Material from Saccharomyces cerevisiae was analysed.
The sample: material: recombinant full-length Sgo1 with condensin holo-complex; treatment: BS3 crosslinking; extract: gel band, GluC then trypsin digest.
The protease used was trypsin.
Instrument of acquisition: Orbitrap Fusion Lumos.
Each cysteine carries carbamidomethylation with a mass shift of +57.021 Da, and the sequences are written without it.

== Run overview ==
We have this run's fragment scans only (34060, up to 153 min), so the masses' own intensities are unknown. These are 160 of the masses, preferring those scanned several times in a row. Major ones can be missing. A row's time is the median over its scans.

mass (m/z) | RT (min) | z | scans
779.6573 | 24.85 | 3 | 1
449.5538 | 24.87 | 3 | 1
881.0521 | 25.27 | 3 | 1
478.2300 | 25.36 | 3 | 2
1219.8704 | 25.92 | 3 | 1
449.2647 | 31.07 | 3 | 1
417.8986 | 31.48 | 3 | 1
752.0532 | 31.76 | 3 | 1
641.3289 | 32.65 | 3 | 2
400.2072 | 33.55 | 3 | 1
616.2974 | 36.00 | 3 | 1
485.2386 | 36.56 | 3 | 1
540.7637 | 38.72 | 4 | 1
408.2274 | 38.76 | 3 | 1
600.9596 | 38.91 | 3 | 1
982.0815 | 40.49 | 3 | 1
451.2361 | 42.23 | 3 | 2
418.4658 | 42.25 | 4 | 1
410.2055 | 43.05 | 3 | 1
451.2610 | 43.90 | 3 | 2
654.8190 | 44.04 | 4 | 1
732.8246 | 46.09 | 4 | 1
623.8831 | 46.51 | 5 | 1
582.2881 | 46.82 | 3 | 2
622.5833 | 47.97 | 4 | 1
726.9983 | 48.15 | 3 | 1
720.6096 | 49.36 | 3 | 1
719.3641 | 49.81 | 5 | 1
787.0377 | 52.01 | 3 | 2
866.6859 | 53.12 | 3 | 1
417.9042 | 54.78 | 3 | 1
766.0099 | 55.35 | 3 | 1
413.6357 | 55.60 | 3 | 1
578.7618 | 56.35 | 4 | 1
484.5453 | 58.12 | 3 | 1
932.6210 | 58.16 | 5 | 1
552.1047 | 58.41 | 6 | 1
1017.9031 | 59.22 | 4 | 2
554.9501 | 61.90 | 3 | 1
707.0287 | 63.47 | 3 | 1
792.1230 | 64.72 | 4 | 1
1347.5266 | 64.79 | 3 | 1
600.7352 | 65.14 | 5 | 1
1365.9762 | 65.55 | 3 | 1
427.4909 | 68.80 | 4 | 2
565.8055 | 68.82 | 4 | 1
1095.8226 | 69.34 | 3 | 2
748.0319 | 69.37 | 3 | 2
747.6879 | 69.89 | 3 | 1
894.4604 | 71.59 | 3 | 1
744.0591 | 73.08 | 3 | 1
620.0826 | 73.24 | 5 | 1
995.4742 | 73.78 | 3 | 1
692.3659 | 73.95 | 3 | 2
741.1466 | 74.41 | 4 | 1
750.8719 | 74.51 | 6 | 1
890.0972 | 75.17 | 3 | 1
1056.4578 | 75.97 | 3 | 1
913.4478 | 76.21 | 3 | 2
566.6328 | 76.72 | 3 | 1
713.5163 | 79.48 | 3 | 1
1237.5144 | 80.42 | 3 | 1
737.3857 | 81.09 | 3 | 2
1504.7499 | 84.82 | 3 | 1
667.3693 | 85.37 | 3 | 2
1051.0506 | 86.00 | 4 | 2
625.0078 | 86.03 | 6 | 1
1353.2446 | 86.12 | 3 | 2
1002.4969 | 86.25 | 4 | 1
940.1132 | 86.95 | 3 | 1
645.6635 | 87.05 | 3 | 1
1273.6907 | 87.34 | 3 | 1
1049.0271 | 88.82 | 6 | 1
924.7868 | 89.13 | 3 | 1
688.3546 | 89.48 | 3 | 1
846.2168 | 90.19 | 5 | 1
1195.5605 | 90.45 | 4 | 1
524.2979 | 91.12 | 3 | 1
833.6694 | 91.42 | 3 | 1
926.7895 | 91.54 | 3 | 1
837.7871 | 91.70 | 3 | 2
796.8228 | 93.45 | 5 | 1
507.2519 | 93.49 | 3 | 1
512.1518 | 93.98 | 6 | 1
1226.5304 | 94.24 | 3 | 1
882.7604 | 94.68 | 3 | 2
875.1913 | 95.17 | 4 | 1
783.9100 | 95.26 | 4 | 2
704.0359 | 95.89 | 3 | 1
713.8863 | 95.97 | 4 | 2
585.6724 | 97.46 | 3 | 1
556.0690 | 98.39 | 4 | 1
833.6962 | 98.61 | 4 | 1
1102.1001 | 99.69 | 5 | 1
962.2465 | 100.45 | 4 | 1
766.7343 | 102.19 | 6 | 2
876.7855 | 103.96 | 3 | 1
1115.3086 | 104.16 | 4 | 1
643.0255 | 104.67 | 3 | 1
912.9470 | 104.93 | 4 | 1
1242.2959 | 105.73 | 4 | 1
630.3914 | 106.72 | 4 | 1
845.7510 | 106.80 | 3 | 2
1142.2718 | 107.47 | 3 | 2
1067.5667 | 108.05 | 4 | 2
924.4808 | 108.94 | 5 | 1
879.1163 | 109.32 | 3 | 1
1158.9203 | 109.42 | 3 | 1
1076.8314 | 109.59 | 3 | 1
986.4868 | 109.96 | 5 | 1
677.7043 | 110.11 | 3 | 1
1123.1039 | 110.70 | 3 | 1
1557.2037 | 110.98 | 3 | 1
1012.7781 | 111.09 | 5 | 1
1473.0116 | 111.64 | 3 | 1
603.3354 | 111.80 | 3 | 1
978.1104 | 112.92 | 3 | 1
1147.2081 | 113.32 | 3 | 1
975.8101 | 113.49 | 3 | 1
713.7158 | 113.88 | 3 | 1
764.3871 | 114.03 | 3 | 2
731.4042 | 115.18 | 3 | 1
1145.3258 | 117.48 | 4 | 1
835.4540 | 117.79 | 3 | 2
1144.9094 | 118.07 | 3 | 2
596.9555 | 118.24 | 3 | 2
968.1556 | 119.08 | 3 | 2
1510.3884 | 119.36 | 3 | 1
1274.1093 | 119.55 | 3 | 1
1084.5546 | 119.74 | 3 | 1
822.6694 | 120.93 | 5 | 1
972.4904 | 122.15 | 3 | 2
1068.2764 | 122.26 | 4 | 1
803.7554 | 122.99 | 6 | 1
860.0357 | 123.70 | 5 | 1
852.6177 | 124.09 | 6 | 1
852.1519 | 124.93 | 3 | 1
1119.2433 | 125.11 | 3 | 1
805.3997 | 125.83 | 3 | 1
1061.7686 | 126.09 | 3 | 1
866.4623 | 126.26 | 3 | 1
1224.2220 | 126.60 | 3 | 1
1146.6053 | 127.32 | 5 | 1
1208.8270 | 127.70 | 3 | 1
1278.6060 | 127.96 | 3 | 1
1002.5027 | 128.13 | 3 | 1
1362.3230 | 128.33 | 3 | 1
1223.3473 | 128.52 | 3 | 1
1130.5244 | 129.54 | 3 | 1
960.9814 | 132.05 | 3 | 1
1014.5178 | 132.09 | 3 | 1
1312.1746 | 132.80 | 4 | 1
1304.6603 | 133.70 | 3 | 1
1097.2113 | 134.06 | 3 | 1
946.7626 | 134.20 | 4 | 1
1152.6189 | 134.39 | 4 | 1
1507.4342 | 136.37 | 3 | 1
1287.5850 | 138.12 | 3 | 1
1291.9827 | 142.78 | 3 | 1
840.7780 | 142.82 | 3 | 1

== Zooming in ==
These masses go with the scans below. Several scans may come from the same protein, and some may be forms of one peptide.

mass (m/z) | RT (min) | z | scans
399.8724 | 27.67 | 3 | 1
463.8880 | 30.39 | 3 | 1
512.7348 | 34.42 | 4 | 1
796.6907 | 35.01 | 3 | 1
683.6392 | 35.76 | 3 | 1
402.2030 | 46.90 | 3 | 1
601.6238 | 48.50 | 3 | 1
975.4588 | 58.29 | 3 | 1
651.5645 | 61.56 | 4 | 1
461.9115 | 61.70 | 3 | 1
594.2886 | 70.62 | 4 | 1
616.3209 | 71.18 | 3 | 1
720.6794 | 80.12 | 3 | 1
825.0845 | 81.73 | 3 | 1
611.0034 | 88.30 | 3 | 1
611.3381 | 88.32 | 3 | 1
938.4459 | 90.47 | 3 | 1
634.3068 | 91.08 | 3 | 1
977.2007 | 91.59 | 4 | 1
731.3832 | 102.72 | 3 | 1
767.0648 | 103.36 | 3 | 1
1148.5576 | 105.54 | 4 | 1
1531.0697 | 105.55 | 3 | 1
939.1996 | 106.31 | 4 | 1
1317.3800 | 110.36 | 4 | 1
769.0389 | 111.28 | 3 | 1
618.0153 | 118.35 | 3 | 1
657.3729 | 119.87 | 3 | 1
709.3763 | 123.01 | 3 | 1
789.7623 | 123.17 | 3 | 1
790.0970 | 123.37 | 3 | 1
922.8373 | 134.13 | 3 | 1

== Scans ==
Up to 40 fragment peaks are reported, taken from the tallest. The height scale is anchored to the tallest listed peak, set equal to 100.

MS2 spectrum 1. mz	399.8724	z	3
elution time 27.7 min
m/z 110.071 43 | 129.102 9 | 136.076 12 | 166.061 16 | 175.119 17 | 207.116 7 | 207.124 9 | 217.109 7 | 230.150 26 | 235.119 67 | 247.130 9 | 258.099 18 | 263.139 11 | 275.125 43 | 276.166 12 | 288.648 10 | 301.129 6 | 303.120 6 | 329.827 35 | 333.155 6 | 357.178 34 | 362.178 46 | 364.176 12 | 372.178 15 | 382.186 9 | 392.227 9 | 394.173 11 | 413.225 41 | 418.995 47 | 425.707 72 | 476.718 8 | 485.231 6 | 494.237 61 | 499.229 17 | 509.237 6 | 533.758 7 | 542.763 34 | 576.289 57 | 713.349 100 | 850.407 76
Leading candidate: IPHHHYHTR
Assignment confidence: 0.99
Other candidates: nothing close
Source protein: Protein AHC1 (AHC1, Q12433)
Peak annotations:
imm(H): 110.071
imm(Y): 136.076
y1: 175.119
y3^2: 207.116
internal PH-CO: 207.124
internal PH: 235.119
internal HH-CO: 247.130
internal HH: 275.125
y2: 276.166
y4^2: 288.648
internal HY: 301.129
y7^3: 329.827
y5^2: 357.178
y8^3: 362.178
internal PHH: 372.178
y3: 413.225
y6^2: 425.707
y7-H2O^2: 485.231
y7^2: 494.237
internal PHHH: 509.237
y8-H2O^2: 533.758
y8^2: 542.763
y4: 576.289
y5: 713.349
y6: 850.407

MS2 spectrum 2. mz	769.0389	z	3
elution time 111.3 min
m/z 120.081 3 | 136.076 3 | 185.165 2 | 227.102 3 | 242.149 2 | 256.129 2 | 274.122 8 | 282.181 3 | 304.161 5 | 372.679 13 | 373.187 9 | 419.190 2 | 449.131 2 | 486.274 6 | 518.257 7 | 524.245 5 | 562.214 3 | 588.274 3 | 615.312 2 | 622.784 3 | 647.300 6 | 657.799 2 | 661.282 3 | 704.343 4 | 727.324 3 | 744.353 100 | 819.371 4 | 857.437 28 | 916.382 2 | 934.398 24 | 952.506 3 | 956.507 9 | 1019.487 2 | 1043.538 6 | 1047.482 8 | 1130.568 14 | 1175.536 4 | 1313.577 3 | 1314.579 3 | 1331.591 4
Leading candidate: none found

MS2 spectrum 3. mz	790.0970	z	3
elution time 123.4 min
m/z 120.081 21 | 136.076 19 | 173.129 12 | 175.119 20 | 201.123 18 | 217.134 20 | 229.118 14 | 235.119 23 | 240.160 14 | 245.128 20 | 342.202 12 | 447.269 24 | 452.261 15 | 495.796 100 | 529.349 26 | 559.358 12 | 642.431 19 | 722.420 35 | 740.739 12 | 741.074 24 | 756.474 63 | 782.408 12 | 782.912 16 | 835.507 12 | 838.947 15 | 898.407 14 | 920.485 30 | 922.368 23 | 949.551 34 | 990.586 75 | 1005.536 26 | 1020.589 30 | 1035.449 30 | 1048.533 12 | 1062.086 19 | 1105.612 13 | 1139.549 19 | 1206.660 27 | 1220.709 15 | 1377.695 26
Leading candidate: FPLGLYLDEITDPHNIGAIIR via the M+1 peak
Assignment confidence: 0.99
Other candidates: nothing close
Source protein: rRNA methyltransferase 1, mitochondrial (MRM1, P25270)
Peak annotations:
imm(F): 120.081
imm(Y): 136.076
y1: 175.119
internal LD-CO: 201.123
a2: 217.134
internal LD: 229.118
internal PH: 235.119
b2: 245.128
y8^2: 447.269
y9^2: 495.796
y5: 529.349
y6: 642.431
y20^3: 740.739
y20^3+i: 741.074
y7: 756.474
y14^2: 782.408
y14^2+i: 782.912
y15^2: 838.947
y16^2: 920.485
y9: 990.586
y18^2: 1005.536
b9: 1048.533
y19^2: 1062.086
y10: 1105.612
y11: 1206.660
b12: 1377.695

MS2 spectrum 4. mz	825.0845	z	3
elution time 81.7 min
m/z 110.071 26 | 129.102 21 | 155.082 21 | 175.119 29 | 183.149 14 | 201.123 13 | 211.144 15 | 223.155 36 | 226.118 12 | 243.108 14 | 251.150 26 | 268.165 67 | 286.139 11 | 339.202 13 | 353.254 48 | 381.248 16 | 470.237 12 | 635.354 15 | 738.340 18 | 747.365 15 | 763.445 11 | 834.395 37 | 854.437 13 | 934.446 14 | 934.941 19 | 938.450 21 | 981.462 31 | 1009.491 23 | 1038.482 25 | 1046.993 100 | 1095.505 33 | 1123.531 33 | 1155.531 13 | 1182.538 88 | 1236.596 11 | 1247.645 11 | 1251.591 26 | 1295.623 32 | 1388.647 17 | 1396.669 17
Leading candidate: LPGIPQGQFFHQNAISGSSSSSAR
Assignment confidence: 0.90
Other candidates: nothing close
Source protein: MAP kinase kinase kinase SSK2 (SSK2, P53599)
Peak annotations:
imm(H): 110.071
internal PG: 155.082
y1: 175.119
a2: 183.149
internal IS: 201.123
b2: 211.144
internal PQ: 226.118
internal QN: 243.108
b3: 268.165
internal IPQ: 339.202
a4: 353.254
b4: 381.248
y8: 738.340
y18^2: 934.446
y18^2+i: 934.941
y10: 938.450
y11: 1009.491
y20-NH3^2: 1038.482
y20^2: 1046.993
y12: 1123.531
y13: 1251.591
y14: 1388.647

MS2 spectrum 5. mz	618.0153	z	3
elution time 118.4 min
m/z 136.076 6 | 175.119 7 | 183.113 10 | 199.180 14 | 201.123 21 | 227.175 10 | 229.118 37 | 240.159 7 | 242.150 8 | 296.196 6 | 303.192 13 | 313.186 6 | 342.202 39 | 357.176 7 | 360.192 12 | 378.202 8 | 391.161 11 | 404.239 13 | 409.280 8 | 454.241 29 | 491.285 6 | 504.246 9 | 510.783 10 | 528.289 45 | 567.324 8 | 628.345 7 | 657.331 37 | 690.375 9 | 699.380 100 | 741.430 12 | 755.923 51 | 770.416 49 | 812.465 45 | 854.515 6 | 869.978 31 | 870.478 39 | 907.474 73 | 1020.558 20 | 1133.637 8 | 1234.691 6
Leading candidate: LDLLYTLLHLEPQQR
Assignment confidence: 0.99
Other candidates: nothing close
Source protein: GID complex subunit 5 (VID28, P40547)
Peak annotations:
imm(Y): 136.076
y1: 175.119
internal LL-CO: 199.180
a2: 201.123
internal LL: 227.175
b2: 229.118
b3: 342.202
internal LYT-H2O: 360.192
internal LYT: 378.202
y7^2: 454.241
internal LLYT: 491.285
y8^2: 510.783
y4: 528.289
y9^2: 567.324
y5: 657.331
y11-H2O^2: 690.375
y11^2: 699.380
y12^2: 755.923
y6: 770.416
y13^2: 812.465
y14^2: 869.978
y14^2+i: 870.478
y7: 907.474
y8: 1020.558
y9: 1133.637
y10: 1234.691

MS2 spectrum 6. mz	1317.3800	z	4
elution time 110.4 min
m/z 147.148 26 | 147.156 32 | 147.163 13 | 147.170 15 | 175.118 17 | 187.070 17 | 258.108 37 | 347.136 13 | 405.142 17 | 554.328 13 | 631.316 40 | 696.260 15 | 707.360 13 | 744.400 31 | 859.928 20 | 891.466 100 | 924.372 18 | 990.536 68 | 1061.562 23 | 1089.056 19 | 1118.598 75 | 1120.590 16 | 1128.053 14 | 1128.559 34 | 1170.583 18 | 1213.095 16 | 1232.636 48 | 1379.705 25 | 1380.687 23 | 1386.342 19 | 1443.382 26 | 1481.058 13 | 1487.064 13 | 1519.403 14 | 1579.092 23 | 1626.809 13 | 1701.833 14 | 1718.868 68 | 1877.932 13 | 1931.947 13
Leading candidate: not identified

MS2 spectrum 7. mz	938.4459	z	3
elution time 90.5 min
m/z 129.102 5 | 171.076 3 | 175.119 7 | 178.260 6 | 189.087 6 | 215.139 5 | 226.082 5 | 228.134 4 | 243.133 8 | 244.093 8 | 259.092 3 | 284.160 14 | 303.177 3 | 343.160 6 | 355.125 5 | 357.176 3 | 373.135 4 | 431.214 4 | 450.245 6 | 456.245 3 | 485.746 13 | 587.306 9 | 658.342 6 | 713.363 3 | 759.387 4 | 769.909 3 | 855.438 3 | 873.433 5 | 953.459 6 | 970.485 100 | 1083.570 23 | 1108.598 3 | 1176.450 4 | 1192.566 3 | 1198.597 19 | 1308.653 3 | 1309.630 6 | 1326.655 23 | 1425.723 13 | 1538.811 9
Leading candidate: STLEENEEEDVLVQDIPNTAHFQR
Assignment confidence: 0.99
Other candidates: nothing close
Source protein: Protein BCK2 (BCK2, P33306)
Peak annotations:
b2-H2O: 171.076
y1: 175.119
b2: 189.087
internal TL: 215.139
internal EN-H2O: 226.082
internal VQ: 228.134
internal LE: 243.133
internal EN: 244.093
internal EE: 259.092
b3-H2O: 284.160
y2: 303.177
internal VQD: 343.160
internal EEN-H2O: 355.125
internal QDI: 357.176
internal EEN: 373.135
b4: 431.214
y3: 450.245
internal LVQD: 456.245
y8^2: 485.746
y4: 587.306
y5: 658.342
y12^2: 713.363
y6: 759.387
y13^2: 769.909
y7: 873.433
y8-NH3: 953.459
y8: 970.485
y9: 1083.570
b10: 1176.450
y10: 1198.597
y11-H2O: 1308.653
y11-NH3: 1309.630
y11: 1326.655
y12: 1425.723
y13: 1538.811

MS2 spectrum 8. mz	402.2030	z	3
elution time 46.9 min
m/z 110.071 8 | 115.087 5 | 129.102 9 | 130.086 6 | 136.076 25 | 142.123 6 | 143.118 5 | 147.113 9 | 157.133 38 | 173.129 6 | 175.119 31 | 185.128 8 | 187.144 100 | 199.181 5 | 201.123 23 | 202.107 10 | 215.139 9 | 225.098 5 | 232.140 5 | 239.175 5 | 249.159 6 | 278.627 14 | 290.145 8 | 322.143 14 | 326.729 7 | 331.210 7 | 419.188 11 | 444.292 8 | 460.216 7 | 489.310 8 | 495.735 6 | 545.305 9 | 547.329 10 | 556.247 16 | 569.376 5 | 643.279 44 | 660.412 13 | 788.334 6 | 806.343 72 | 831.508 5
Leading candidate: TIAIYSHEDR
Assignment confidence: 0.99
Other candidates: nothing close
Source protein: Pyruvate carboxylase 2 (PYC2, P32327)
Peak annotations:
imm(H): 110.071
imm(Y): 136.076
internal IA-CO: 157.133
y1: 175.119
internal IA: 185.128
a2: 187.144
b2: 215.139
internal SH: 225.098
y4^2: 278.627
y2: 290.145
y5^2: 322.143
y3: 419.188
y7^2: 460.216
y8^2: 495.735
y4: 556.247
y5: 643.279
y6-H2O: 788.334
y6: 806.343

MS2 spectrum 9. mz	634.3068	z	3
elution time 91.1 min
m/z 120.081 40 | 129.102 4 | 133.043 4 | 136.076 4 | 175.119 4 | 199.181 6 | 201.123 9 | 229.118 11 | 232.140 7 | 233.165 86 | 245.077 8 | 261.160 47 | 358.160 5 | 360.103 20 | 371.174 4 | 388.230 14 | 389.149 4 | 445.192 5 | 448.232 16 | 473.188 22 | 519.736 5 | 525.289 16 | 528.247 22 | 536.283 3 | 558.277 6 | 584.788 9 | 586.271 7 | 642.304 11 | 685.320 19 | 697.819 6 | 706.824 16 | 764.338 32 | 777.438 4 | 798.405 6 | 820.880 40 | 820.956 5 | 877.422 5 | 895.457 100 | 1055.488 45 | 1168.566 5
Leading candidate: FLLDEDICPLCHGVGR
Assignment confidence: 0.99
Other candidates: nothing close
Source protein: Proline-rich protein HUA1 (HUA1, P40325)
Peak annotations:
imm(F): 120.081
imm(C(cam)): 133.043
y1: 175.119
internal LD-CO: 201.123
internal LD: 229.118
y2: 232.140
a2: 233.165
internal DE: 245.077
b2: 261.160
internal LDE: 358.160
internal DED: 360.103
internal ICP: 371.174
y4: 388.230
internal DIC: 389.149
y8^2: 448.232
internal LDED: 473.188
y9-NH3^2: 519.736
y5: 525.289
y9^2: 528.247
y10^2: 584.788
y11^2: 642.304
y6: 685.320
y12-H2O^2: 697.819
y12^2: 706.824
y13^2: 764.338
y7: 798.405
y14^2: 820.880
y15^2: 877.422
y8: 895.457
y9: 1055.488
y10: 1168.566

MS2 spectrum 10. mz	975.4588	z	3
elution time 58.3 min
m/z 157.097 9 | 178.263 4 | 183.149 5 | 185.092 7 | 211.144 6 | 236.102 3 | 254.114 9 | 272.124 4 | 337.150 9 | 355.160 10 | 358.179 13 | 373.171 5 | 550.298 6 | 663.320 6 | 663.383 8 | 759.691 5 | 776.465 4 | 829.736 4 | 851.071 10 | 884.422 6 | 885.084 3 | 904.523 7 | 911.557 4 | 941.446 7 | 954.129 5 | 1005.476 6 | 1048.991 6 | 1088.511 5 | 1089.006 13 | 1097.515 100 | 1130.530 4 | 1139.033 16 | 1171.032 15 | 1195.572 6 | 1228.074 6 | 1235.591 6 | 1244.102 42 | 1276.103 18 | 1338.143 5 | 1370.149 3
Leading candidate: SPSTPIM[+15.9949]PSQNSNNSSSTSAIRPNNYR via the M+1 peak
Assignment confidence: 0.90
Other candidates: nothing close
Source protein: Flippase kinase 1 (FPK1, P53739)
Peak annotations:
a2: 157.097
internal PI-CO: 183.149
b2: 185.092
internal PI: 211.144
b3-H2O: 254.114
b3: 272.124
b4-H2O: 355.160
internal PIM[+15.9949]: 358.179
b4: 373.171
y5: 663.320
y16^2: 884.422
y17^2: 941.446
y18^2: 1005.476
y19^2: 1048.991
y20-H2O^2: 1088.511
y20-NH3^2: 1089.006
y20^2: 1097.515
y21-CH4SO^2: 1139.033
y21^2: 1171.032
y23-CH4SO^2: 1244.102
y23^2: 1276.103
y25-CH4SO^2: 1338.143
y25^2: 1370.149

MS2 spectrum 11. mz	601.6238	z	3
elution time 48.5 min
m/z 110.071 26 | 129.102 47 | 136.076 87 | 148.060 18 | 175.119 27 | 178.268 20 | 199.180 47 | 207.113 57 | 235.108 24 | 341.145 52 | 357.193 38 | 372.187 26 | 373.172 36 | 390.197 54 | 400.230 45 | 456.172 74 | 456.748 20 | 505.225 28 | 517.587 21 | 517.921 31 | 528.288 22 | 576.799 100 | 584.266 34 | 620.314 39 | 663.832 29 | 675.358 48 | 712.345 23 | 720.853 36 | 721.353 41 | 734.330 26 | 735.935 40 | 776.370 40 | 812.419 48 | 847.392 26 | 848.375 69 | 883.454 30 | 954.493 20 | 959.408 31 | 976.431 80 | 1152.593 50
Leading candidate: YAQNSSPTAAHFQPQR
Assignment confidence: 0.99
Other candidates: nothing close
Source protein: Serine/threonine-protein kinase CLA4 (CLA4, P48562)
Peak annotations:
imm(H): 110.071
imm(Y): 136.076
y1: 175.119
a2: 207.113
b2: 235.108
internal SSPT: 373.172
y3: 400.230
y4: 528.288
y10^2: 576.799
y11^2: 620.314
y12^2: 663.832
y5: 675.358
y13-NH3^2: 712.345
y13^2: 720.853
y13^2+i: 721.353
y14-NH3^2: 776.370
y6: 812.419
y7: 883.454
y8: 954.493
y10: 1152.593

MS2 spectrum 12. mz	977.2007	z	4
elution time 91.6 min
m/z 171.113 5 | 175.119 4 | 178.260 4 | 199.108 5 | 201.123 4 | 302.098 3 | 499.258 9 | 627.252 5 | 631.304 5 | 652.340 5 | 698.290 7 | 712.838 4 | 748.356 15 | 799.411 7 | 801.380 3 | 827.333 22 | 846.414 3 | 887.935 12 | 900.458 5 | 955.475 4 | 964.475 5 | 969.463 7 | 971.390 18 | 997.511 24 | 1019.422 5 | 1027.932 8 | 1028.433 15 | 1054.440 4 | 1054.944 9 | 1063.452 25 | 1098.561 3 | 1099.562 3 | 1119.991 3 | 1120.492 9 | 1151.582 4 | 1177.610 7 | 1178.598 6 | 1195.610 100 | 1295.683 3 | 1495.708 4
Leading candidate: SSWHEAEPNKDEEEGTDLAIEDGAVPTPTFTTFQR via the M+1 peak
Assignment confidence: 0.90
Other candidates: nothing close
Source protein: Down-regulator of invasive growth 1 (DIG1, Q03063)
Peak annotations:
internal AV: 171.113
y1: 175.119
internal PT: 199.108
internal EDG: 302.098
y8^2: 499.258
b5: 627.252
y5: 652.340
b6: 698.290
y6: 799.411
b7: 827.333
y7: 900.458
b17^2: 971.390
y8: 997.511
b18-NH3^2: 1019.422
b18^2: 1027.932
b18^2+i: 1028.433
b19-H2O^2: 1054.440
b19-NH3^2: 1054.944
b19^2: 1063.452
y9: 1098.561
y9+i: 1099.562
b20^2: 1119.991
b20^2+i: 1120.492
y10-H2O: 1177.610
y10: 1195.610

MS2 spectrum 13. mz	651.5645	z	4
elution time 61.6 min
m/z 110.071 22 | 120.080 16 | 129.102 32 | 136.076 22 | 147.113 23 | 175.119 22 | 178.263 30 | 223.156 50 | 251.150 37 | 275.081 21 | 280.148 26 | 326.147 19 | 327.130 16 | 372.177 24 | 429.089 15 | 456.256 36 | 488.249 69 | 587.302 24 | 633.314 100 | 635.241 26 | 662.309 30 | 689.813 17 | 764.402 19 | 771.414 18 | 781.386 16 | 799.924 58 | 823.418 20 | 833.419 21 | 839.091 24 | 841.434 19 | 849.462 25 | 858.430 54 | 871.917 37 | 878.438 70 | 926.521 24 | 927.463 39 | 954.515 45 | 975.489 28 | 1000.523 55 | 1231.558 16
Leading candidate: HIPQGNVDPDRHDFPPSYQEVR
Assignment confidence: 0.90
Other candidates: nothing close
Source protein: Ubiquitin ligase-binding protein BUL2 (BUL2, Q03758)
Peak annotations:
imm(H): 110.071
imm(F): 120.080
imm(Y): 136.076
y1: 175.119
a2: 223.156
b2: 251.150
y8^2: 488.249
y6: 781.386
y14^2: 871.917
y7: 878.438
y8: 975.489

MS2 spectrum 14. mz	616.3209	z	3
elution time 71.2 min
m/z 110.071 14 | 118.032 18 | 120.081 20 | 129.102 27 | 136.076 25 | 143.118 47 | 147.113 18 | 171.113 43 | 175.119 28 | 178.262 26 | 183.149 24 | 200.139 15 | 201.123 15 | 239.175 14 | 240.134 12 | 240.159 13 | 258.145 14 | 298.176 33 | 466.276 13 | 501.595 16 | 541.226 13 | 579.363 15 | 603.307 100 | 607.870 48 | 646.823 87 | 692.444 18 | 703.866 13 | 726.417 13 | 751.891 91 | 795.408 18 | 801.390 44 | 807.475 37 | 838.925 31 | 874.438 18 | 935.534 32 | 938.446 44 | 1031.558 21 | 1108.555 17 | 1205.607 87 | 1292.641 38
Leading candidate: VASSPISPGLHSTQYFR
Assignment confidence: 0.99
Other candidates: nothing close
Source protein: MAP kinase kinase kinase SSK2 (SSK2, P53599)
Peak annotations:
imm(H): 110.071
imm(F): 120.081
imm(Y): 136.076
a2: 143.118
b2: 171.113
y1: 175.119
internal IS: 201.123
b3-H2O: 240.134
b3: 258.145
internal SPI: 298.176
y10^2: 603.307
y11^2: 646.823
y13^2: 751.891
y14^2: 795.408
y6: 801.390
y15^2: 838.925
y16^2: 874.438
y7: 938.446
y9: 1108.555
y10: 1205.607
y11: 1292.641

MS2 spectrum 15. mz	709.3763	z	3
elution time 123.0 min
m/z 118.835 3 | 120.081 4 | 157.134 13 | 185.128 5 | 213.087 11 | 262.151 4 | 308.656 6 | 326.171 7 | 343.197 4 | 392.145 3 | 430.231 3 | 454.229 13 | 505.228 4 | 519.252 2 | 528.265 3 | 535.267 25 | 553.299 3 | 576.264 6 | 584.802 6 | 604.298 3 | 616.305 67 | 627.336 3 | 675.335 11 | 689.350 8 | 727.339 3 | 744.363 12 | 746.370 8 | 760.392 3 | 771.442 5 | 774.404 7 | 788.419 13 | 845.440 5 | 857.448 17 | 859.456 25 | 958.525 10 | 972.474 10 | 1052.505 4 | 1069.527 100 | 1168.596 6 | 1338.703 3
Leading candidate: AIFDELVAVVPDLQPQESR
Assignment confidence: 0.99
Other candidates: nothing close
Source protein: Protein INO4 (INO4, P13902)
Peak annotations:
imm(F): 120.081
a2: 157.134
b2: 185.128
internal PD: 213.087
y2: 262.151
y5^2: 308.656
internal PDL: 326.171
internal FDE: 392.145
internal PDLQ: 454.229
internal IFDE: 505.228
y4: 519.252
y9^2: 535.267
b5: 576.264
y10^2: 584.802
y5: 616.305
b6: 689.350
y6-NH3: 727.339
y6: 744.363
b7: 788.419
y7: 857.448
b8: 859.456
b9: 958.525
y8: 972.474
y9-NH3: 1052.505
y9: 1069.527
y10: 1168.596
y12: 1338.703

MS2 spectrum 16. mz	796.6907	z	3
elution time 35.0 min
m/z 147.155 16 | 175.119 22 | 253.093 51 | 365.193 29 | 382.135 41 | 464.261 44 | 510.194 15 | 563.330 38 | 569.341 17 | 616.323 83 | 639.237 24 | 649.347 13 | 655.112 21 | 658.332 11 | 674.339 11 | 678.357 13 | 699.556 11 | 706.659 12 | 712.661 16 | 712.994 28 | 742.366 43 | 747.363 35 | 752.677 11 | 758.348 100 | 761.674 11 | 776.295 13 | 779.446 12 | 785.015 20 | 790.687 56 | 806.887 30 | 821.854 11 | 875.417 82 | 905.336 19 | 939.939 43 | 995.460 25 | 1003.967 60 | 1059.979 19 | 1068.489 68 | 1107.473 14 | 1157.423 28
Leading candidate: DHEQEHEHDSLQRPTTGSER
Assignment confidence: 0.90
Other candidates: nothing close
Source protein: Flippase kinase 1 (FPK1, P53739)
Peak annotations:
y1: 175.119
b2: 253.093
b3: 382.135
b4: 510.194
y11^2: 616.323
b5: 639.237
y18^3: 712.661
y18^3+i: 712.994
y13^2: 742.366
y7: 747.363
y19^3: 758.348
b6: 776.295
precursor-H2O^3: 790.687
y14^2: 806.887
y15^2: 875.417
b7: 905.336
y16^2: 939.939
y17-NH3^2: 995.460
y17^2: 1003.967
y18-NH3^2: 1059.979
y18^2: 1068.489
b19^2: 1107.473
b9: 1157.423

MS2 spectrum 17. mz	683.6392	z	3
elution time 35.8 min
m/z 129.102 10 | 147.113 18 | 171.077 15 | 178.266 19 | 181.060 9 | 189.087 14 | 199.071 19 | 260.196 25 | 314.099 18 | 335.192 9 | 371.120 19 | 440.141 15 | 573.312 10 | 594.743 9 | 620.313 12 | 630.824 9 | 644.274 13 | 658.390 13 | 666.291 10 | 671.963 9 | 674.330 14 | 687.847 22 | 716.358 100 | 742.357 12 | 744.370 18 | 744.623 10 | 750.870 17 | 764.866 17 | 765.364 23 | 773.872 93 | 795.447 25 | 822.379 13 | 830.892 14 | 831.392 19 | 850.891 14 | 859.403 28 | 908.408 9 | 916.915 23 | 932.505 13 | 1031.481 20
Leading candidate: ESDGNN[+0.9840]GNDNVHHNNAVIK
Assignment confidence: 0.95
Other candidates: nothing close
Source protein: Transcriptional activator of sulfur metabolism MET4 (MET4, P32389)
Peak annotations:
y1-H2O: 129.102
y1: 147.113
a2: 189.087
b2-H2O: 199.071
y2: 260.196
b3-H2O: 314.099
b4-H2O: 371.120
y10^2: 573.312
y11^2: 630.824
y6: 658.390
y12^2: 687.847
y13^2: 716.358
y14-H2O^2: 764.866
y14-NH3^2: 765.364
y14^2: 773.872
y7: 795.447
y15-NH3^2: 822.379
y15^2: 830.892
y15^2+i: 831.392
y16-NH3^2: 850.891
y16^2: 859.403
y17-NH3^2: 908.408
y17^2: 916.915
y8: 932.505

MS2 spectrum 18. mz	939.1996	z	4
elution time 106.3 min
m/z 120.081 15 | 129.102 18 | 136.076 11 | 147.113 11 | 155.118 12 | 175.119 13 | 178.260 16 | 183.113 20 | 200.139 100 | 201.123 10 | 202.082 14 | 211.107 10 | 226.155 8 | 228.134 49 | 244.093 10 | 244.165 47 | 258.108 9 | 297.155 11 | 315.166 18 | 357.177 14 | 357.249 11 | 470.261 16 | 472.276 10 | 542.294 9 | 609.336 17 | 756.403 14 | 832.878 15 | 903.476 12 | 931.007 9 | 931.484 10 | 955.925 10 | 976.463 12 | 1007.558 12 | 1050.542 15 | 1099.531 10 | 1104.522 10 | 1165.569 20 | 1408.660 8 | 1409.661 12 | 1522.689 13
Leading candidate: NLSNLSLNEIKENEEVQEFNNEDFFFHDIPK via the M+1 peak
Assignment confidence: 0.90
Other candidates: nothing close
Source protein: Flippase kinase 1 (FPK1, P53739)
Peak annotations:
imm(F): 120.081
y1-H2O: 129.102
y1: 147.113
internal LS-H2O: 183.113
a2: 200.139
internal LS: 201.123
internal SN: 202.082
b2-NH3: 211.107
y2-H2O: 226.155
b2: 228.134
internal NE: 244.093
y2: 244.165
internal QE: 258.108
b3-H2O: 297.155
b3: 315.166
internal LNE: 357.177
y3: 357.249
internal LNEI: 470.261
y4: 472.276
b5: 542.294
y5: 609.336
y6: 756.403
y7: 903.476
y8: 1050.542
y9: 1165.569
y11: 1408.660
y11+i: 1409.661
y12: 1522.689

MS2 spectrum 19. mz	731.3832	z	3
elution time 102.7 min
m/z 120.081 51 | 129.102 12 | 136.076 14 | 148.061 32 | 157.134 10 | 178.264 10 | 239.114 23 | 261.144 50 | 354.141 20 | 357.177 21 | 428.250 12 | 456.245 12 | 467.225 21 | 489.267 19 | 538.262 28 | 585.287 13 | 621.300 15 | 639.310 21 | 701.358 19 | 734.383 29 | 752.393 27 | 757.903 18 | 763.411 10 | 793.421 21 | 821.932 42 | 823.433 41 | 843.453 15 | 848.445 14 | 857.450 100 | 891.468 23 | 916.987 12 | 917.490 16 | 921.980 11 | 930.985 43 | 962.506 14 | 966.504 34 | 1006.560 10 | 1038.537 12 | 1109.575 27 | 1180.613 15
Leading candidate: THDLATIAPTTAHALAGAFALE
Assignment confidence: 0.99
Other candidates: nothing close
Source protein: Pyruvate carboxylase 2 (PYC2, P32327)
Peak annotations:
imm(F): 120.081
y1: 148.061
b2: 239.114
y2: 261.144
b3: 354.141
b4: 467.225
b5: 538.262
b6-H2O: 621.300
b6: 639.310
b14^2: 701.358
b7-H2O: 734.383
b7: 752.393
b15^2: 757.903
b16^2: 793.421
b17^2: 821.932
b8: 823.433
b18-H2O^2: 848.445
b18^2: 857.450
b19-H2O^2: 921.980
b19^2: 930.985
b20^2: 966.504

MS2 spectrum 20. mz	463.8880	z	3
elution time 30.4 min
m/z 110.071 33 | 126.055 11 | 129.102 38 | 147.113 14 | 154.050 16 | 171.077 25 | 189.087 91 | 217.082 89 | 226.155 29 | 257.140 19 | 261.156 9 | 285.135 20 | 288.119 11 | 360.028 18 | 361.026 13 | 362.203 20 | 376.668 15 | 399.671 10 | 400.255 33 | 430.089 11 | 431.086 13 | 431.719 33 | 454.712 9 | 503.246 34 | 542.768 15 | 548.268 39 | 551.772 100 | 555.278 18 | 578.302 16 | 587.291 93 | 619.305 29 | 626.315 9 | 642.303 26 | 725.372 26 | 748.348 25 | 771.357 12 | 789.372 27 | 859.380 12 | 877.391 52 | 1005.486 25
Leading candidate: SEAPKEEAGETNK
Assignment confidence: 0.99
Other candidates: nothing close
Source protein: Heat shock protein 42 (HSP42, Q12329)
Peak annotations:
y1-H2O: 129.102
y1: 147.113
a2: 189.087
b2: 217.082
internal PK: 226.155
b5^2: 257.140
y2: 261.156
b3: 288.119
y3: 362.203
y9^2: 503.246
y10-H2O^2: 542.768
y5: 548.268
y10^2: 551.772
internal PKEEA: 555.278
y11^2: 587.291
y6: 619.305
b6: 642.303
y7: 748.348
b7: 771.357
y8-H2O: 859.380
y8: 877.391
y9: 1005.486

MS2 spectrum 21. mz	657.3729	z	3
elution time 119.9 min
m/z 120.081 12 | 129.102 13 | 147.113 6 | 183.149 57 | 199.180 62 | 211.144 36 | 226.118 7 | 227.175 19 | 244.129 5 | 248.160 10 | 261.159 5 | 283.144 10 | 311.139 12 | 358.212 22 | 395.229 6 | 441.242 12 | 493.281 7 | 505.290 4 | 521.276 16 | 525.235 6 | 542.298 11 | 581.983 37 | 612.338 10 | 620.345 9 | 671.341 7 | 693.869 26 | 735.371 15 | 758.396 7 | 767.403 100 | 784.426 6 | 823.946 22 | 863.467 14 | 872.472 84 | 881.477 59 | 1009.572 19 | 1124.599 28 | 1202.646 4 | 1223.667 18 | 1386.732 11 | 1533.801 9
Leading candidate: LLPIFYVDKPLEFFTK
Assignment confidence: 0.99
Other candidates: nothing close
Source protein: rRNA methyltransferase 1, mitochondrial (MRM1, P25270)
Peak annotations:
imm(F): 120.081
y1-H2O: 129.102
y1: 147.113
internal LP-CO: 183.149
a2: 199.180
internal LP: 211.144
b2: 227.175
internal DK: 244.129
y2: 248.160
internal IF: 261.159
internal FY-CO: 283.144
internal FY: 311.139
internal PIF: 358.212
y3: 395.229
y7^2: 441.242
y8^2: 505.290
internal PIFY: 521.276
internal FYVD: 525.235
y4: 542.298
y14^3: 581.983
y10^2: 612.338
internal PIFYV: 620.345
y5: 671.341
y11^2: 693.869
internal PIFYVD: 735.371
y12-H2O^2: 758.396
y12^2: 767.403
y6: 784.426
y13^2: 823.946
y7-H2O: 863.467
y14^2: 872.472
y7: 881.477
y8: 1009.572
y9: 1124.599
y10: 1223.667
y11: 1386.732
y12: 1533.801

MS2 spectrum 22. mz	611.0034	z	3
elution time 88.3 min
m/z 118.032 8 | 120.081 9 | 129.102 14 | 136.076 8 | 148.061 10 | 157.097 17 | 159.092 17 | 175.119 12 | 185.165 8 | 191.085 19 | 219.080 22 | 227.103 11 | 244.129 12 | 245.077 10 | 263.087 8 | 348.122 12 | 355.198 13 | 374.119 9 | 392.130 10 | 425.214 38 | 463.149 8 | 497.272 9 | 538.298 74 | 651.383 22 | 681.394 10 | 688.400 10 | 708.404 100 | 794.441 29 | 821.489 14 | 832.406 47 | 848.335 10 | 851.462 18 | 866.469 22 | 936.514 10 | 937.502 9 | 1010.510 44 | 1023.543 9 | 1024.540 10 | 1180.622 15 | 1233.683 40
Leading candidate: VGSPEKPLSDLGLLSYR
Assignment confidence: 0.99
Other candidates: nothing close
Source protein: Histone acetyltransferase ESA1 (ESA1, Q08649)
Peak annotations:
a2: 129.102
imm(Y): 136.076
b2: 157.097
y1: 175.119
internal PE: 227.103
b3: 244.129
internal PEK: 355.198
y3: 425.214
y4: 538.298
y5: 651.383
y12^2: 681.394
y6: 708.404
y14^2: 794.441
y7: 821.489
y16^2: 866.469
y8: 936.514
b10: 1010.510
y9: 1023.543
y9+i: 1024.540
b12: 1180.622
y11: 1233.683

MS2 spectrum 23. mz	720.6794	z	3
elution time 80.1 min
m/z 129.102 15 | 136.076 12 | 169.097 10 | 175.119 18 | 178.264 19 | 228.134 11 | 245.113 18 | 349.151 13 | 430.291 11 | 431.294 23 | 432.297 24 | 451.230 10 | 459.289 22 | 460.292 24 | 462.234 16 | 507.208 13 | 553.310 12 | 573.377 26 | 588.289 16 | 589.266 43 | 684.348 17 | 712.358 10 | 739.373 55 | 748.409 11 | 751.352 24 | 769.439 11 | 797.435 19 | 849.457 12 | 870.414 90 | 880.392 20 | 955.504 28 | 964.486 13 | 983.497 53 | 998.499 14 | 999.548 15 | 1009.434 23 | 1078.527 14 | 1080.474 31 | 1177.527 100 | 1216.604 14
Leading candidate: ADLRPADMIPAEEYHFER
Assignment confidence: 0.99
Other candidates: nothing close
Source protein: Down-regulator of invasive growth 1 (DIG1, Q03063)
Peak annotations:
imm(Y): 136.076
internal PA: 169.097
y1: 175.119
y3: 451.230
b5: 553.310
y4: 588.289
y9^2: 589.266
b7: 739.373
y5: 751.352
b8: 870.414
y6: 880.392
a9: 955.504
b9: 983.497
y7: 1009.434
y8: 1080.474
y9: 1177.527

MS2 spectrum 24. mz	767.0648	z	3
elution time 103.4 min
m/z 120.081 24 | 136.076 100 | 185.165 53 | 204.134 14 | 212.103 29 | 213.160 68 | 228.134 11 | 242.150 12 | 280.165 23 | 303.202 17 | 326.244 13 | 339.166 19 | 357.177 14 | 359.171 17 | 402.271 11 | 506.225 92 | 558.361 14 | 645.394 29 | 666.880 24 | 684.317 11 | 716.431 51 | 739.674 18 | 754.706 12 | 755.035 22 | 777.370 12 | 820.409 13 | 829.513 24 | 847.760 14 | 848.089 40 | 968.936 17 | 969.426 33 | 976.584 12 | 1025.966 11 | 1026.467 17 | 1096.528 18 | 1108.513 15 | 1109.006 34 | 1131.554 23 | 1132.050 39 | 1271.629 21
Leading candidate: unknown

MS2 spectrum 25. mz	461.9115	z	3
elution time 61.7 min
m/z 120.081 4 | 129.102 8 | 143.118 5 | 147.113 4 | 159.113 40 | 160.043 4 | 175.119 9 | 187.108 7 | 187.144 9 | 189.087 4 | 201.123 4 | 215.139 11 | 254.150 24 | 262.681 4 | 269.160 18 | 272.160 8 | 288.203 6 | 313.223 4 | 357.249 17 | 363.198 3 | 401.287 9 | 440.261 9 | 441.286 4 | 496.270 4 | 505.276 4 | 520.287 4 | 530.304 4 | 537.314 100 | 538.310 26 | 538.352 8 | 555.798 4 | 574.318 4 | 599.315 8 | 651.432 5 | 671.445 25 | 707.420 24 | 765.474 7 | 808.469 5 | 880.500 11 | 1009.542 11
Leading candidate: SVSTEDNIHLLR
Assignment confidence: 0.99
Other candidates: nothing close
Source protein: Ubiquitin ligase-binding protein BUL2 (BUL2, Q03758)
Peak annotations:
a2: 159.113
y1: 175.119
b2: 187.108
y2: 288.203
y3: 401.287
y8-H2O^2: 496.270
y8^2: 505.276
y4: 538.352
y9^2: 555.798
y10^2: 599.315
y5: 651.432
y6: 765.474
y7: 880.500
y8: 1009.542

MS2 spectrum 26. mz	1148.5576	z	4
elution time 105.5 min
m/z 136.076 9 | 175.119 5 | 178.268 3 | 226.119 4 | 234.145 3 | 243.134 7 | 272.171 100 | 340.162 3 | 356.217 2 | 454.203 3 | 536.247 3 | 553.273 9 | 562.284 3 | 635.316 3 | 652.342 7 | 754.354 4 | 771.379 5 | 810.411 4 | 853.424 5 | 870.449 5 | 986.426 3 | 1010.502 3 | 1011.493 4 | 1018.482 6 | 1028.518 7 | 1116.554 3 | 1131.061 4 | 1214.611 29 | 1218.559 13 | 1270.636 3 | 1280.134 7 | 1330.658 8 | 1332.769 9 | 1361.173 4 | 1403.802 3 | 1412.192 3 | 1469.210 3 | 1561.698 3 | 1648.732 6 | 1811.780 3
Leading candidate: FAPQNNVVSAPTYYTNYTMPVYTNAWQGNRPLYVQPGDPR via the M+1 peak
Assignment confidence: 0.90
Other candidates: nothing close
Source protein: Proline-rich protein HUA1 (HUA1, P40325)
Peak annotations:
imm(Y): 136.076
y1: 175.119
internal PQ: 226.119
y2: 272.171
internal PQN: 340.162
internal PQNN: 454.203
internal PQNNV: 553.273
internal PQNNVV: 652.342
b7-NH3: 754.354
b7: 771.379
b8-NH3: 853.424
b8: 870.449
b10-H2O: 1010.502
b10-NH3: 1011.493
b10: 1028.518
y19^2: 1116.554
y21^2: 1214.611
y22^2: 1280.134
y23^2: 1330.658
y24^2: 1412.192
y25^2: 1469.210

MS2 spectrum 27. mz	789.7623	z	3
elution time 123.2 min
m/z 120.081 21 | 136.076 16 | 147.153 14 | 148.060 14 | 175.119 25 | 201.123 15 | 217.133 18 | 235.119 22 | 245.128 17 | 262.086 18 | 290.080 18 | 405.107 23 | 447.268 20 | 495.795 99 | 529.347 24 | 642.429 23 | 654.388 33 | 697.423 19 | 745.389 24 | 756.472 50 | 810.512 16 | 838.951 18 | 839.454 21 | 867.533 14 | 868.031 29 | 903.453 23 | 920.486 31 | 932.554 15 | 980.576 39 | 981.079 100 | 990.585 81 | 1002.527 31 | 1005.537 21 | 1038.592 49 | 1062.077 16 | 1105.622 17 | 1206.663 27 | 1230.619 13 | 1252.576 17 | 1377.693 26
Leading candidate: FPLGLYLDEITDPHNIGAIIR
Assignment confidence: 0.99
Other candidates: nothing close
Source protein: rRNA methyltransferase 1, mitochondrial (MRM1, P25270)
Peak annotations:
imm(F): 120.081
imm(Y): 136.076
y1: 175.119
a2: 217.133
internal PH: 235.119
b2: 245.128
y8^2: 447.268
y9^2: 495.795
y5: 529.347
y6: 642.429
y7: 756.472
y15^2: 838.951
y15^2+i: 839.454
y16^2: 920.486
y9: 990.585
y18^2: 1005.537
y19^2: 1062.077
y11: 1206.663
b12: 1377.693

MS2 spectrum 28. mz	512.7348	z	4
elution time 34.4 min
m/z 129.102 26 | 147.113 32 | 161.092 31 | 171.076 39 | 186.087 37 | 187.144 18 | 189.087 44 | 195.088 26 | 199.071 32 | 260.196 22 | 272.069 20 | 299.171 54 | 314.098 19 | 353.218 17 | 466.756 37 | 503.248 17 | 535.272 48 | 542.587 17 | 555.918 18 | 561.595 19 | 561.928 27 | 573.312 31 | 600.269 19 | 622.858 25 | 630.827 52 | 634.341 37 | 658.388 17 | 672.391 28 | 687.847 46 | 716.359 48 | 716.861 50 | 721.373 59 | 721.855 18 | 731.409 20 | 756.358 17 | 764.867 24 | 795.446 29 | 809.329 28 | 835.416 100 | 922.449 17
Compared with scan 17, the neutral mass is about 0.99 Da lighter. The peaks in common include scan 17's y1, y2, y6, y7, y10^2, y11^2, y12^2 and y13^2.
Leading candidate: ESDGNNGNDNVHHNNAVIK
Assignment confidence: 0.99
Other candidates: nothing close
Source protein: Transcriptional activator of sulfur metabolism MET4 (MET4, P32389)
Peak annotations:
y1-H2O: 129.102
y1: 147.113
a2: 189.087
b2-H2O: 199.071
y2: 260.196
b3-H2O: 314.098
y8^2: 466.756
y10^2: 573.312
y11^2: 630.827
y6: 658.388
y12^2: 687.847
y13^2: 716.359
y13^2+i: 716.861
y14-NH3^2: 764.867
y7: 795.446

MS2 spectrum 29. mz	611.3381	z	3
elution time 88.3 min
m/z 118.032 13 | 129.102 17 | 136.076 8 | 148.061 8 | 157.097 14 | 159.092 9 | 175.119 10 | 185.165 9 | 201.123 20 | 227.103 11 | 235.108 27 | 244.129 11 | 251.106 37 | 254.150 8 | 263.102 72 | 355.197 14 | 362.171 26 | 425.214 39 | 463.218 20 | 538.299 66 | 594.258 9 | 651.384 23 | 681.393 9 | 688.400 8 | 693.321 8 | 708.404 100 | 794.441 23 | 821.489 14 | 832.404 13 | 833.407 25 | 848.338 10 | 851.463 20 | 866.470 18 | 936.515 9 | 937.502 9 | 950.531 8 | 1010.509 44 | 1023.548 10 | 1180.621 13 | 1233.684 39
Leading candidate: VGSPEKPLSDLGLLSYR via the M+1 peak
Assignment confidence: 0.99
Other candidates: nothing close
Source protein: Histone acetyltransferase ESA1 (ESA1, Q08649)
Peak annotations:
a2: 129.102
imm(Y): 136.076
b2: 157.097
y1: 175.119
internal LS: 201.123
internal PE: 227.103
b3: 244.129
internal PEK: 355.197
y3: 425.214
y4: 538.299
y5: 651.384
y12^2: 681.393
y6: 708.404
y14^2: 794.441
y7: 821.489
y16^2: 866.470
y8: 936.515
b10: 1010.509
y9: 1023.548
b12: 1180.621
y11: 1233.684

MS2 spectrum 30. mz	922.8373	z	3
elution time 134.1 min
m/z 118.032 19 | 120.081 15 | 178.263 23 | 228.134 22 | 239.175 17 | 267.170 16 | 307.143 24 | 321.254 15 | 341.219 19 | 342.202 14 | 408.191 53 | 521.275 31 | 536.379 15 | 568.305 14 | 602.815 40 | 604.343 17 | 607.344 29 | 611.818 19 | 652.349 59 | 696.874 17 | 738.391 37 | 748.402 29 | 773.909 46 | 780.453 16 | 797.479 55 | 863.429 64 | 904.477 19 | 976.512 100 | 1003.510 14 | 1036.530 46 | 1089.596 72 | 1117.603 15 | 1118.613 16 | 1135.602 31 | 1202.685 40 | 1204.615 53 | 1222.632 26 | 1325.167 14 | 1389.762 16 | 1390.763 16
Leading candidate: APEPIVDSLNVSVATALLIDNILTCK
Assignment confidence: 0.90
Other candidates: nothing close
Source protein: rRNA methyltransferase 1, mitochondrial (MRM1, P25270)
Peak annotations:
internal LN: 228.134
y2: 307.143
internal NIL: 341.219
internal LID: 342.202
y3: 408.191
y4: 521.275
b6: 607.344
y6: 748.402
y7: 863.429
b9-H2O: 904.477
y8: 976.512
b10: 1036.530
y9: 1089.596
b11: 1135.602
y10: 1202.685
b12-H2O: 1204.615
b12: 1222.632

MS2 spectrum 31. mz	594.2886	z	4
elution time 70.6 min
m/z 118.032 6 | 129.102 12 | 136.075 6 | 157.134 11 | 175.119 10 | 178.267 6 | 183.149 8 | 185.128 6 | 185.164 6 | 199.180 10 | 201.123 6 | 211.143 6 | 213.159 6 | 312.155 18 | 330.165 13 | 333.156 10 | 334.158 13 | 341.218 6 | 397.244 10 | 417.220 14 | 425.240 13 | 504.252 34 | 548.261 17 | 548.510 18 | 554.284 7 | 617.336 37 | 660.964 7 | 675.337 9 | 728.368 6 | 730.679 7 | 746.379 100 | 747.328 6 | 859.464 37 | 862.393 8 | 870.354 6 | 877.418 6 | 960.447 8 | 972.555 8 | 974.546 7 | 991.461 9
Leading candidate: LAPLIKEENDMENMADEQKR
Assignment confidence: 0.90
Other candidates: nothing close
Source protein: Actin-related protein 7 (ARP7, Q12406)
Peak annotations:
a2: 157.134
y1: 175.119
b2: 185.128
y18^4: 548.261
y18^4+i: 548.510
y5: 675.337
y6-H2O: 728.368
y18^3: 730.679
y6: 746.379
y7: 877.418
y8: 991.461

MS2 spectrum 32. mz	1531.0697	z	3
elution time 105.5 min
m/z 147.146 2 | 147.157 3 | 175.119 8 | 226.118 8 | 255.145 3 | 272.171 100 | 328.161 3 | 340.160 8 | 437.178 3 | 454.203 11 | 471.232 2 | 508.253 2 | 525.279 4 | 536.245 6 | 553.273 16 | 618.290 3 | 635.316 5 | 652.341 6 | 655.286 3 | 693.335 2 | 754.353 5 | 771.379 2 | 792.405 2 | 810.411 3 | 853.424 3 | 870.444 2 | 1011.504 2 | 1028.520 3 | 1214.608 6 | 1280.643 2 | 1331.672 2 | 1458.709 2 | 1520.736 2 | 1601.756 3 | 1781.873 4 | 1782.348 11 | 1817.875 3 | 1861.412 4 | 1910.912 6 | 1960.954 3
Leading candidate: FAPQNNVVSAPTYYTN[+0.9840]YTMPVYTNAWQGNRPLYVQPGDPR
Assignment confidence: 0.45
Other candidates: nothing close
Source protein: Proline-rich protein HUA1 (HUA1, P40325), if the peptide is right
Peak annotations:
y1: 175.119
internal PQ: 226.118
y2-NH3: 255.145
y2: 272.171
internal NNV: 328.161
internal PQN: 340.160
internal PQNN: 454.203
internal PQNNV: 553.273
internal PQNNVV: 652.341
b6-NH3: 655.286
b7-NH3: 754.353
b7: 771.379
b8-NH3: 853.424
b8: 870.444
b10-NH3: 1011.504
b10: 1028.520
y21^2: 1214.608
y27^2: 1601.756
y30^2: 1782.348
y31^2: 1817.875
y33^2: 1910.912

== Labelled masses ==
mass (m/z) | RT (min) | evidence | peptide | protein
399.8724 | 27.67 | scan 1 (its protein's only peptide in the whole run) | IPHHHYHTR | AHC1 (rests on one peptide)
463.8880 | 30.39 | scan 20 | SEAPKEEAGETNK | HSP42
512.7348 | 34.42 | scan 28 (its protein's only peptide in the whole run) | ESDGNNGNDNVHHNNAVIK | MET4 (rests on one peptide)
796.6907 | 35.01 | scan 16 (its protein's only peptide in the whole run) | DHEQEHEHDSLQRPTTGSER | FPK1 (rests on one peptide)
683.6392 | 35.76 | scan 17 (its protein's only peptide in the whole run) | ESDGNN[+0.9840]GNDNVHHNNAVIK | MET4 (rests on one peptide)
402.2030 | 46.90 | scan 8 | TIAIYSHEDR | PYC2
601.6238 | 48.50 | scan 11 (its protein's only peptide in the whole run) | YAQNSSPTAAHFQPQR | CLA4 (rests on one peptide)
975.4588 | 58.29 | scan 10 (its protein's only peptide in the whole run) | SPSTPIM[+15.9949]PSQNSNNSSSTSAIRPNNYR via the M+1 peak | FPK1 (rests on one peptide)
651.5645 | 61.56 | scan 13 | HIPQGNVDPDRHDFPPSYQEVR | BUL2
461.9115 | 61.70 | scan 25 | SVSTEDNIHLLR | BUL2
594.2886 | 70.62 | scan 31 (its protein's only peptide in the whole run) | LAPLIKEENDMENMADEQKR | ARP7 (rests on one peptide)
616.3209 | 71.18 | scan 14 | VASSPISPGLHSTQYFR | SSK2
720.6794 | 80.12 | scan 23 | ADLRPADMIPAEEYHFER | DIG1
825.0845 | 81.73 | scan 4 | LPGIPQGQFFHQNAISGSSSSSAR | SSK2
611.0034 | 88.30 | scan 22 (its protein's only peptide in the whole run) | VGSPEKPLSDLGLLSYR | ESA1 (rests on one peptide)
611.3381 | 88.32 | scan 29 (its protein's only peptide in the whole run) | VGSPEKPLSDLGLLSYR via the M+1 peak | ESA1 (rests on one peptide)
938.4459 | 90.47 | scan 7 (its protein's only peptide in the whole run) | STLEENEEEDVLVQDIPNTAHFQR | BCK2 (rests on one peptide)
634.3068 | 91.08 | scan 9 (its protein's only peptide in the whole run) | FLLDEDICPLCHGVGR | HUA1 (rests on one peptide)
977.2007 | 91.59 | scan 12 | SSWHEAEPNKDEEEGTDLAIEDGAVPTPTFTTFQR via the M+1 peak | DIG1
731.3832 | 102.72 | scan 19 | THDLATIAPTTAHALAGAFALE | PYC2
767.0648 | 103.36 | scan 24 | unassigned | -
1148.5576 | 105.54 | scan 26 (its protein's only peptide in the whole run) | FAPQNNVVSAPTYYTNYTMPVYTNAWQGNRPLYVQPGDPR via the M+1 peak | HUA1 (rests on one peptide)
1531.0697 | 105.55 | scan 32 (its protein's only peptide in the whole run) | FAPQNNVVSAPTYYTN[+0.9840]YTMPVYTNAWQGNRPLYVQPGDPR (only a guess) | HUA1, if the peptide is right (rests on one peptide)
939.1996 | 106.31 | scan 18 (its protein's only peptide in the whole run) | NLSNLSLNEIKENEEVQEFNNEDFFFHDIPK via the M+1 peak | FPK1 (rests on one peptide)
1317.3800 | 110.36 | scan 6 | unassigned | -
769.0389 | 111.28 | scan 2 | unassigned | -
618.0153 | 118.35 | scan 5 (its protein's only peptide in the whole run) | LDLLYTLLHLEPQQR | VID28 (rests on one peptide)
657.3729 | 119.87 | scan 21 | LLPIFYVDKPLEFFTK | MRM1
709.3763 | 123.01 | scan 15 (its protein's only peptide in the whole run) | AIFDELVAVVPDLQPQESR | INO4 (rests on one peptide)
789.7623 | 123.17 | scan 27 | FPLGLYLDEITDPHNIGAIIR | MRM1
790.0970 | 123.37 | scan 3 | FPLGLYLDEITDPHNIGAIIR via the M+1 peak | MRM1
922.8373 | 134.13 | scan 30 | APEPIVDSLNVSVATALLIDNILTCK | MRM1

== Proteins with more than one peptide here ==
- Scans 3, 21, 27 and 30: 3 peptides of rRNA methyltransferase 1, mitochondrial (MRM1, P25270). These scans cover residues 240-260, 294-309 and 387-412 of its 412 residues.
- Scans 4 and 14: 2 peptides of MAP kinase kinase kinase SSK2 (SSK2, P53599). These scans cover residues 51-67 and 89-112 of its 1579 residues.
- Scans 8 and 19: 2 peptides of Pyruvate carboxylase 2 (PYC2, P32327). These scans cover residues 46-55 and 579-600 of its 1180 residues.
- Scans 9 and 26: 2 peptides of Proline-rich protein HUA1 (HUA1, P40325). These scans cover residues 119-158 and 175-190 of its 198 residues. Scan 32 may belong here too.
- Scans 10, 16 and 18: 3 peptides of Flippase kinase 1 (FPK1, P53739). These scans cover residues 13-32, 198-224 and 298-328 of its 893 residues.
- Scans 12 and 23: 2 peptides of Down-regulator of invasive growth 1 (DIG1, Q03063). These scans cover residues 308-325 and 353-387 of its 452 residues.
- Scans 13 and 25: 2 peptides of Ubiquitin ligase-binding protein BUL2 (BUL2, Q03758). These scans cover residues 19-30 and 116-137 of its 920 residues.